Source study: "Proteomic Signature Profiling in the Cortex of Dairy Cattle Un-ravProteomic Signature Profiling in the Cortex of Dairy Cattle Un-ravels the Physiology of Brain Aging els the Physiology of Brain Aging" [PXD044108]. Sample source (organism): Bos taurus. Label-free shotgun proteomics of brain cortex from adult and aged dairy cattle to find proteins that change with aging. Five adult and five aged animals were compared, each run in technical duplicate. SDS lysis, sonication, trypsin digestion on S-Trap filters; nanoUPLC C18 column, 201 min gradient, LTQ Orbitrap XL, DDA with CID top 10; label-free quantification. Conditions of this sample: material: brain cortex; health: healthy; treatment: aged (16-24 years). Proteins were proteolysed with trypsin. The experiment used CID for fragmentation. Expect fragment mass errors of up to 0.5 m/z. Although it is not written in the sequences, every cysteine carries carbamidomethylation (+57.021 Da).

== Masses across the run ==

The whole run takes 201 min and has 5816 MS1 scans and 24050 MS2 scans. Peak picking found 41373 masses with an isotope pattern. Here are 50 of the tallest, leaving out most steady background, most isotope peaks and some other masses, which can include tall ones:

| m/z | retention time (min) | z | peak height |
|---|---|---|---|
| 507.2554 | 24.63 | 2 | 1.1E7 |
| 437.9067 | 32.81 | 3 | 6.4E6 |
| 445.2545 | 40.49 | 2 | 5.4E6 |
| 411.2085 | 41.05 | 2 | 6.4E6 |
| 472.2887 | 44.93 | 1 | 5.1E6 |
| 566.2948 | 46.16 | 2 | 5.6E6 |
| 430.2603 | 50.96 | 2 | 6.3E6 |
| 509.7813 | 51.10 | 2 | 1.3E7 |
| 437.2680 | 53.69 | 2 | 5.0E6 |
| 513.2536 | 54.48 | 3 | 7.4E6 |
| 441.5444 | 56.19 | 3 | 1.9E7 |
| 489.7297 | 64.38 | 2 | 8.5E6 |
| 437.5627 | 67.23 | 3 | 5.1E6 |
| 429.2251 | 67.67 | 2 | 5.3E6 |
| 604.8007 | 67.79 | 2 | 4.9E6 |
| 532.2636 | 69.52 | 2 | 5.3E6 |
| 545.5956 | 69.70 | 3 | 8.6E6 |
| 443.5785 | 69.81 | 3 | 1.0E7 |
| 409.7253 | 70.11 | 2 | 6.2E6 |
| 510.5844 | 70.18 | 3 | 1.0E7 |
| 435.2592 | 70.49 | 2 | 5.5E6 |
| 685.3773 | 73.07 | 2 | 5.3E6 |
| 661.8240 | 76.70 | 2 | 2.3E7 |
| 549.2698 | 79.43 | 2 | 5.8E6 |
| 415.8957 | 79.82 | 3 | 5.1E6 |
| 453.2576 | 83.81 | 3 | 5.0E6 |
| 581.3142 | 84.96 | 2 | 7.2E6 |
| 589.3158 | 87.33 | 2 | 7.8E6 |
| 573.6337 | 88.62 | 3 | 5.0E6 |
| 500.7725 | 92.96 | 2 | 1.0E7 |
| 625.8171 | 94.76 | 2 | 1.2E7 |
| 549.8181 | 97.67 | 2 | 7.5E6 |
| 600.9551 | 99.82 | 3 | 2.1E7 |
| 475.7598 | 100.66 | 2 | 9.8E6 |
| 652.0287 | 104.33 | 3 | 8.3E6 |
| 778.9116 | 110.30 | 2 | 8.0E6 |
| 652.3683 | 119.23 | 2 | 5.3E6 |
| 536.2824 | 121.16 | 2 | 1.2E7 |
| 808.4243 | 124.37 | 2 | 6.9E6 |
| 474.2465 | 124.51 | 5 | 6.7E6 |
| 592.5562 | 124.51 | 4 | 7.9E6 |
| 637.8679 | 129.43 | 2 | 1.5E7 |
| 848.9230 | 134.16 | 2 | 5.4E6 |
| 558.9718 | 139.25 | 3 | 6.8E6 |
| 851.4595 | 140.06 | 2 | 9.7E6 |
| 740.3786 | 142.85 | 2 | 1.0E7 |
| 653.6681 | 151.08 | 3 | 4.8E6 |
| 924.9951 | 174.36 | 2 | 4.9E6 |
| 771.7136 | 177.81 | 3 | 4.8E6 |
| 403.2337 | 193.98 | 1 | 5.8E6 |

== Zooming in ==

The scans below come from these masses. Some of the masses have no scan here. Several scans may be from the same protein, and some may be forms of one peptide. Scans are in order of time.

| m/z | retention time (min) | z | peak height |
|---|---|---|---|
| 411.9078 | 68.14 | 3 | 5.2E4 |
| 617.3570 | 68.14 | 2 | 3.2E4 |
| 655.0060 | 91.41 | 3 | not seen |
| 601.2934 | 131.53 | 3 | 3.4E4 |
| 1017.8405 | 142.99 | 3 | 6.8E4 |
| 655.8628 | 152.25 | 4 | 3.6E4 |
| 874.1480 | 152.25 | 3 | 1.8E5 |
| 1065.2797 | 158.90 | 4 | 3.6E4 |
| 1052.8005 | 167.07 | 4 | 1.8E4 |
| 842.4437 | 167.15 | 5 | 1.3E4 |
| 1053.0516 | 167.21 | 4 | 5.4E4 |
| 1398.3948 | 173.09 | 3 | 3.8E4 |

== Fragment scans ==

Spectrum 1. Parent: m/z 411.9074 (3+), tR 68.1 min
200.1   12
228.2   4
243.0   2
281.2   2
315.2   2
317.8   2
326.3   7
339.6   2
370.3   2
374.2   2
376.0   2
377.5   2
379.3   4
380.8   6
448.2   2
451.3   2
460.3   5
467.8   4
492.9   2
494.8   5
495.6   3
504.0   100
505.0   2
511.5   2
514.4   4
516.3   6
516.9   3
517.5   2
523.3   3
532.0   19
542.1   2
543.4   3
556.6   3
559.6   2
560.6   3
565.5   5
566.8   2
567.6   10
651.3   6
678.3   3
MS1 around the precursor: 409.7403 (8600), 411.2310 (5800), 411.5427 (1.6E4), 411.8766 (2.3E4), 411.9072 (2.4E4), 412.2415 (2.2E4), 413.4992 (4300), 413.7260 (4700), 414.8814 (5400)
Sequence: NLSIKTESTLK
Confidence in the match: confident
Lower-ranked matches: none in contention
Source protein: Fatty acid-binding protein 5 (FABP5, P55052)
Assigned peaks: y4 448.2, y8++ 460.3, y9++ 504.0, y10++ 560.6, b2 228.2, a2 200.1

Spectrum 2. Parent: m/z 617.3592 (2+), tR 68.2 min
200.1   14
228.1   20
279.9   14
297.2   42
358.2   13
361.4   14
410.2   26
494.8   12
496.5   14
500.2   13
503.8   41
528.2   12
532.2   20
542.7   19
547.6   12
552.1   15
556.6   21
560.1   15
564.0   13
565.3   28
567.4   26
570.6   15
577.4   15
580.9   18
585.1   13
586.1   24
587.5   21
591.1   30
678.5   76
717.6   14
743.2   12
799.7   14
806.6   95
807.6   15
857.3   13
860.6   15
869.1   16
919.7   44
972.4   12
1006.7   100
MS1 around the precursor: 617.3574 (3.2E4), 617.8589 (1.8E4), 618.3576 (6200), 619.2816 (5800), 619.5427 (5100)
Sequence: NLSIKTESTLK
Confidence in the match: confident
Lower-ranked matches: none in contention
Source protein: Fatty acid-binding protein 5 (FABP5, P55052)
Assigned peaks: y3 361.4, y5 577.4, y6 678.5, y7 806.6, y8 919.7, y9 1006.7, y9++ 503.8, b5 556.6, b3-H2O 297.2, y7 13C 807.6

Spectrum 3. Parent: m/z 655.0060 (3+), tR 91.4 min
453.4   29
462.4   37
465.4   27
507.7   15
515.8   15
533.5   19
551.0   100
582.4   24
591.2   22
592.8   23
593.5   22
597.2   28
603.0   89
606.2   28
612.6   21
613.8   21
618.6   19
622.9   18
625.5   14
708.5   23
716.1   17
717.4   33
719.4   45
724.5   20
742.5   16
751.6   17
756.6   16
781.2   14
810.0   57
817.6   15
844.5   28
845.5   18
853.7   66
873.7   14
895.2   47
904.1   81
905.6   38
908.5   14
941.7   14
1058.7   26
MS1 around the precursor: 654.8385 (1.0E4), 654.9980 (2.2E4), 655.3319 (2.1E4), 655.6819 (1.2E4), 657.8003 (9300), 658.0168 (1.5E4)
Sequence: GVTSGQEN(+0.98)GKVWSVASTVR
Confidence in the match: fairly confident
Lower-ranked matches: none in contention
Source protein: Cell adhesion molecule 4 (CADM4, F1N646)
Assigned peaks: y4 462.4, y5 533.5, y7 719.4, y8 905.6, y8++ 453.4, y13++ 717.4, y15++ 810.0, y16++ 853.7, y17++ 904.1, y17+++ 603.0, b11 1058.7, b12++ 622.9, b14++ 716.1, b15++ 751.6, b18++ 895.2, b15-H2O++ 742.5

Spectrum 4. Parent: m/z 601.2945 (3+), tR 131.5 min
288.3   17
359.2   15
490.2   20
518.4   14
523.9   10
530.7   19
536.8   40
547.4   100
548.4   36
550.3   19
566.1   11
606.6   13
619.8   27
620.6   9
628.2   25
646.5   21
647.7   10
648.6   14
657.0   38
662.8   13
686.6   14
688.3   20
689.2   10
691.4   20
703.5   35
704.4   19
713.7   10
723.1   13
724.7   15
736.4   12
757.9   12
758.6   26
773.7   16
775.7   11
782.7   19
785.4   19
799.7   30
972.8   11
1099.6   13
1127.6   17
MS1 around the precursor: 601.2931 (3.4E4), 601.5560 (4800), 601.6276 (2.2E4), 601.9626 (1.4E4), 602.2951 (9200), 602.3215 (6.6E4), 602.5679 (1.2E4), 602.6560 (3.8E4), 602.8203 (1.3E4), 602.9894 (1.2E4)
Sequence: GFDEYMKEVGVGMALR
Confidence in the match: confident
Lower-ranked matches: none in contention
Source protein: Fatty acid-binding protein 5 (FABP5, P55052)
Assigned peaks: y2 288.3, y3 359.2, y5 547.4, y6 646.5, y7 703.5, y10++ 530.7, y14++ 799.7, b9 1099.6, b9++ 550.3, b11++ 628.2, b12++ 657.0, b14++ 757.9, y5 13C 548.4, y7 13C 704.4

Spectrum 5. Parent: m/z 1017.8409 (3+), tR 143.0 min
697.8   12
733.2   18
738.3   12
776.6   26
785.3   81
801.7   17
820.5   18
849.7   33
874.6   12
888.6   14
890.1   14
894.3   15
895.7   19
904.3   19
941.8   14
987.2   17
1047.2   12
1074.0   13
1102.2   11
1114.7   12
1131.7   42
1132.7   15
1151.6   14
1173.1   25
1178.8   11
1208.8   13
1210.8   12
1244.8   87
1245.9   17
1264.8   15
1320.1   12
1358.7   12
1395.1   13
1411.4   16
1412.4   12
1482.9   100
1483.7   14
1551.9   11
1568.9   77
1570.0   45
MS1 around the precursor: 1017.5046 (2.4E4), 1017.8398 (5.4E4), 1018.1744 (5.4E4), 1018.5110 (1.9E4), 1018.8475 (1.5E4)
Sequence: YGKDATNVGDEGGFAPNILENSEALELVK as its M+1 isotope
Confidence in the match: doubtful
Lower-ranked matches: YGKDATNVGDEGGFAPN(+0.98)ILENSEALELVK [doubtful]; YGKDATNVGDEGGFAPNILEN(+0.98)SEALELVK [doubtful]; YGKDATN(+0.98)VGDEGGFAPNILENSEALELVK [doubtful]
Source protein: phosphopyruvate hydratase (ENO2, A6QR19), if the peptide is right
Assigned peaks (first sequence): y7 801.7, y8 888.6, y10 1131.7, y11 1244.8, y14 1568.9, y14++ 785.3, y15++ 820.5, y16++ 894.3, b8 849.7, b13 1264.8, b15 1482.9, b18++ 904.3, y10-NH3 1114.7, b15-H2O++ 733.2, y11 13C 1245.9, b15 13C 1483.7, y14 13C 1570.0

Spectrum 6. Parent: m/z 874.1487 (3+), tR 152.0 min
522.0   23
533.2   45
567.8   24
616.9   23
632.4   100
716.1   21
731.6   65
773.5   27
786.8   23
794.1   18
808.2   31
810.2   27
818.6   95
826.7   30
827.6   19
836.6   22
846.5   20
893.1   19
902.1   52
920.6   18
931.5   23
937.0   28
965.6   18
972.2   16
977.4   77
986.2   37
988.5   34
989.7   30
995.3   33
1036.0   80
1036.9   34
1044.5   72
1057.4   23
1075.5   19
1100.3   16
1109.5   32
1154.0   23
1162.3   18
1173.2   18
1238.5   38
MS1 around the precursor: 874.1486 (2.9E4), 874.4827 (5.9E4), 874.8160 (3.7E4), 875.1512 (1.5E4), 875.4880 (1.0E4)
Sequence: AVDHINTTIAPVLISSGLSVVEQEK
Confidence in the match: confident
Lower-ranked matches: none in contention
Source protein: phosphopyruvate hydratase (ENO2, A6QR19)
Assigned peaks: y4 533.2, y5 632.4, y6 731.6, y7 818.6, y8 931.5, y9 988.5, y10 1075.5, y19++ 986.2, b9 965.6, b12++ 616.9, b15++ 773.5, b18++ 902.1, b20++ 995.3, b21++ 1044.5, b22++ 1109.5, b23++ 1173.2, b16-H2O++ 808.2, b17-H2O++ 836.6, b18-H2O++ 893.1

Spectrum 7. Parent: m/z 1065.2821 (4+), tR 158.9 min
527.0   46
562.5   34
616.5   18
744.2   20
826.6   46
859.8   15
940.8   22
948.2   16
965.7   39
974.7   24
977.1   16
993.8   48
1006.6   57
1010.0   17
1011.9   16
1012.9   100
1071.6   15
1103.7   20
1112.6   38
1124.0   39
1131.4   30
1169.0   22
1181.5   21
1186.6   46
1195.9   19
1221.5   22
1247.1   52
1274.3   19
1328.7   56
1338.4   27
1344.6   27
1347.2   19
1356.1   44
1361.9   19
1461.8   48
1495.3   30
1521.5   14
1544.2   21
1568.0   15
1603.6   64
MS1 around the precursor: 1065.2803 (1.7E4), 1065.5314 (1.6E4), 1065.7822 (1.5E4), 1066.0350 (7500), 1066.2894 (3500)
Sequence: LEDEGGYFCQLYTEDTHHQIATLTVLVAPENPIVEVR as its M+1 isotope
Confidence in the match: fairly confident
Lower-ranked matches: none in contention
Source protein: Cell adhesion molecule 4 (CADM4, F1N646)
Assigned peaks: y7 826.6, y9++ 527.0, y10++ 562.5, y21++ 1169.0, b9 1071.6, b25++ 1461.8, b26+++ 1012.9, b27++ 1568.0, b28++ 1603.6, b35+++ 1328.7, b10-H2O 1181.5, b23++ or b36+++ 1361.9

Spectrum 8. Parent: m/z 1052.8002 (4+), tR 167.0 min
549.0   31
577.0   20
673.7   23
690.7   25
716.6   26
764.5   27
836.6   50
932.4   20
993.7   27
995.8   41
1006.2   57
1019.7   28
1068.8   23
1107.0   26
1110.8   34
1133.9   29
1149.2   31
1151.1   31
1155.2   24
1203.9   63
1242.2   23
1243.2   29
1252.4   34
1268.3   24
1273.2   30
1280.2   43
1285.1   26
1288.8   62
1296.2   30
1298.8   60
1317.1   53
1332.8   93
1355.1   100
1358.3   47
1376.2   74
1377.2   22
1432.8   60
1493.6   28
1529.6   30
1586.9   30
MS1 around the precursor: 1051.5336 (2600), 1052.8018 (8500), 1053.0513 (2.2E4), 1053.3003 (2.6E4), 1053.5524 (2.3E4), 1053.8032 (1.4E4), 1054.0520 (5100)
Sequence: AVDHINTTIAPVLISSGLSVVEQEKLDNLM(+15.99)LDLDGTENK
Confidence in the match: fairly confident
Lower-ranked matches: none in contention
Source protein: phosphopyruvate hydratase (ENO2, A6QR19)
Assigned peaks: y13 1493.6, y16++ 932.4, y19++ 1110.8, y21++ 1203.9, y23++ 1288.8, y25++ 1376.2, y29++ 1586.9, b13++ 673.7, b26++ 1358.3, b29++ 1529.6, b31+++ 1107.0, b37+++ 1317.1, b38+++ 1355.1, b10-NH3 1019.7

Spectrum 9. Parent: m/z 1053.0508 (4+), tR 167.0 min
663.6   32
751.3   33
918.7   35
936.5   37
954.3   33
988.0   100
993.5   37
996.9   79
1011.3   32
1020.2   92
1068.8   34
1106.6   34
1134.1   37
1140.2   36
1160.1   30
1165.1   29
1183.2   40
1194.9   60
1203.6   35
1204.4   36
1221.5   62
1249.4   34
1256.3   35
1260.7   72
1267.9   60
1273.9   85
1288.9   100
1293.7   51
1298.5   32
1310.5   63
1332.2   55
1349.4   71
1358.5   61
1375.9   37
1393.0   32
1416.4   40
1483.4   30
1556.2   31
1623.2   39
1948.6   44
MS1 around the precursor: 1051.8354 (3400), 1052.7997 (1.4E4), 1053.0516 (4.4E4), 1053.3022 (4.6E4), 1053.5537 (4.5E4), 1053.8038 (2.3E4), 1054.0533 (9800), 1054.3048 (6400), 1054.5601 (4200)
Sequence: AVDHINTTIAPVLISSGLSVVEQEKLDNLM(+15.99)LDLDGTENK as its M+1 isotope
Confidence in the match: fairly confident
Lower-ranked matches: none in contention
Source protein: phosphopyruvate hydratase (ENO2, A6QR19)
Assigned peaks: y20++ 1160.1, y21++ 1203.6, y23++ 1288.9, y24++ 1332.2, y25++ 1375.9, b7 751.3, b26++ 1358.5, b36+++ 1273.9, b23-NH3++ 1165.1

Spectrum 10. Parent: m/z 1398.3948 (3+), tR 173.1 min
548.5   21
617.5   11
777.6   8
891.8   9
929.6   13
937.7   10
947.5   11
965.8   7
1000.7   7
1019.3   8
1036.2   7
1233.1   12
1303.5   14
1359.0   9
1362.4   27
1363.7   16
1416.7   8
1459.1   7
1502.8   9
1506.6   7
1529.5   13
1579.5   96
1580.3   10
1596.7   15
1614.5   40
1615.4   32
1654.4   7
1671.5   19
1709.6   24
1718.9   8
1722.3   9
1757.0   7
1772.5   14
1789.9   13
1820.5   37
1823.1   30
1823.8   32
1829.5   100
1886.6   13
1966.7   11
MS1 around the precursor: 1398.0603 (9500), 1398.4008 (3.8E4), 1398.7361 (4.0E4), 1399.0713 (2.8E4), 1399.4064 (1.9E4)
Sequence: AVDHINTTIAPVLISSGLSVVEQEKLDN(+0.98)LMLDLDGTENK
Confidence in the match: doubtful
Lower-ranked matches: AVDHINTTIAPVLISSGLSVVEQEKLDNLMLDLDGTEN(+0.98)K [doubtful]; AVDHINTTIAPVLISSGLSVVEQ(+0.98)EKLDNLMLDLDGTENK [doubtful]
Source protein: phosphopyruvate hydratase (ENO2, A6QR19), if the peptide is right
Assigned peaks (first sequence): y5 548.5, y8 891.8, y12 1363.7, y29++ 1579.5, y30++ 1614.5, y31++ 1671.5, y32++ 1722.3, y33++ 1772.5, y34++ 1829.5, y36+++ 1303.5, b9 965.8, b12 1233.1, b14 1459.1, b32++ 1709.6, b34++ 1823.8, b33-H2O++ 1757.0

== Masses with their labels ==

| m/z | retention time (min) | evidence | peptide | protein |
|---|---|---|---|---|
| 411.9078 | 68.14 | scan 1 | NLSIKTESTLK | FABP5 |
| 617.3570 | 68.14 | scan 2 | NLSIKTESTLK | FABP5 |
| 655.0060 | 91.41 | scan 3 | GVTSGQEN(+0.98)GKVWSVASTVR | CADM4 |
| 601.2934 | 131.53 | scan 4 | GFDEYMKEVGVGMALR | FABP5 |
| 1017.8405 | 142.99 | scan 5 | YGKDATNVGDEGGFAPNILENSEALELVK as its M+1 isotope (only a guess) | ENO2, if the peptide is right |
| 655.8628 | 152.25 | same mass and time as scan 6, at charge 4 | AVDHINTTIAPVLISSGLSVVEQEK | ENO2 |
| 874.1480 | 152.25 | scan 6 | AVDHINTTIAPVLISSGLSVVEQEK | ENO2 |
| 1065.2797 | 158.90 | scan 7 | LEDEGGYFCQLYTEDTHHQIATLTVLVAPENPIVEVR as its M+1 isotope | CADM4 |
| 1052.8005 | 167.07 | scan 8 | AVDHINTTIAPVLISSGLSVVEQEKLDNLM(+15.99)LDLDGTENK | ENO2 |
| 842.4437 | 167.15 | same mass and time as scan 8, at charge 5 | AVDHINTTIAPVLISSGLSVVEQEKLDNLM(+15.99)LDLDGTENK | ENO2 |
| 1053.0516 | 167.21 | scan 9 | AVDHINTTIAPVLISSGLSVVEQEKLDNLM(+15.99)LDLDGTENK as its M+1 isotope | ENO2 |
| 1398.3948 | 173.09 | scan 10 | AVDHINTTIAPVLISSGLSVVEQEKLDN(+0.98)LMLDLDGTENK (only a guess) | ENO2, if the peptide is right |

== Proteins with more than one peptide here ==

- Scans 1, 2 and 4: 2 peptides of Fatty acid-binding protein 5 (FABP5, P55052). These scans cover residues 18-33 and 51-61 of its 135 residues.
- Scans 3 and 7: 2 peptides of Cell adhesion molecule 4 (CADM4, F1N646). These scans cover residues 93-129 and 164-182 of its 385 residues.
- Scans 6, 8 and 9: 2 peptides of phosphopyruvate hydratase (ENO2, A6QR19). These scans cover residues 65-103 of its 434 residues. Scans 5 and 10 may belong here too.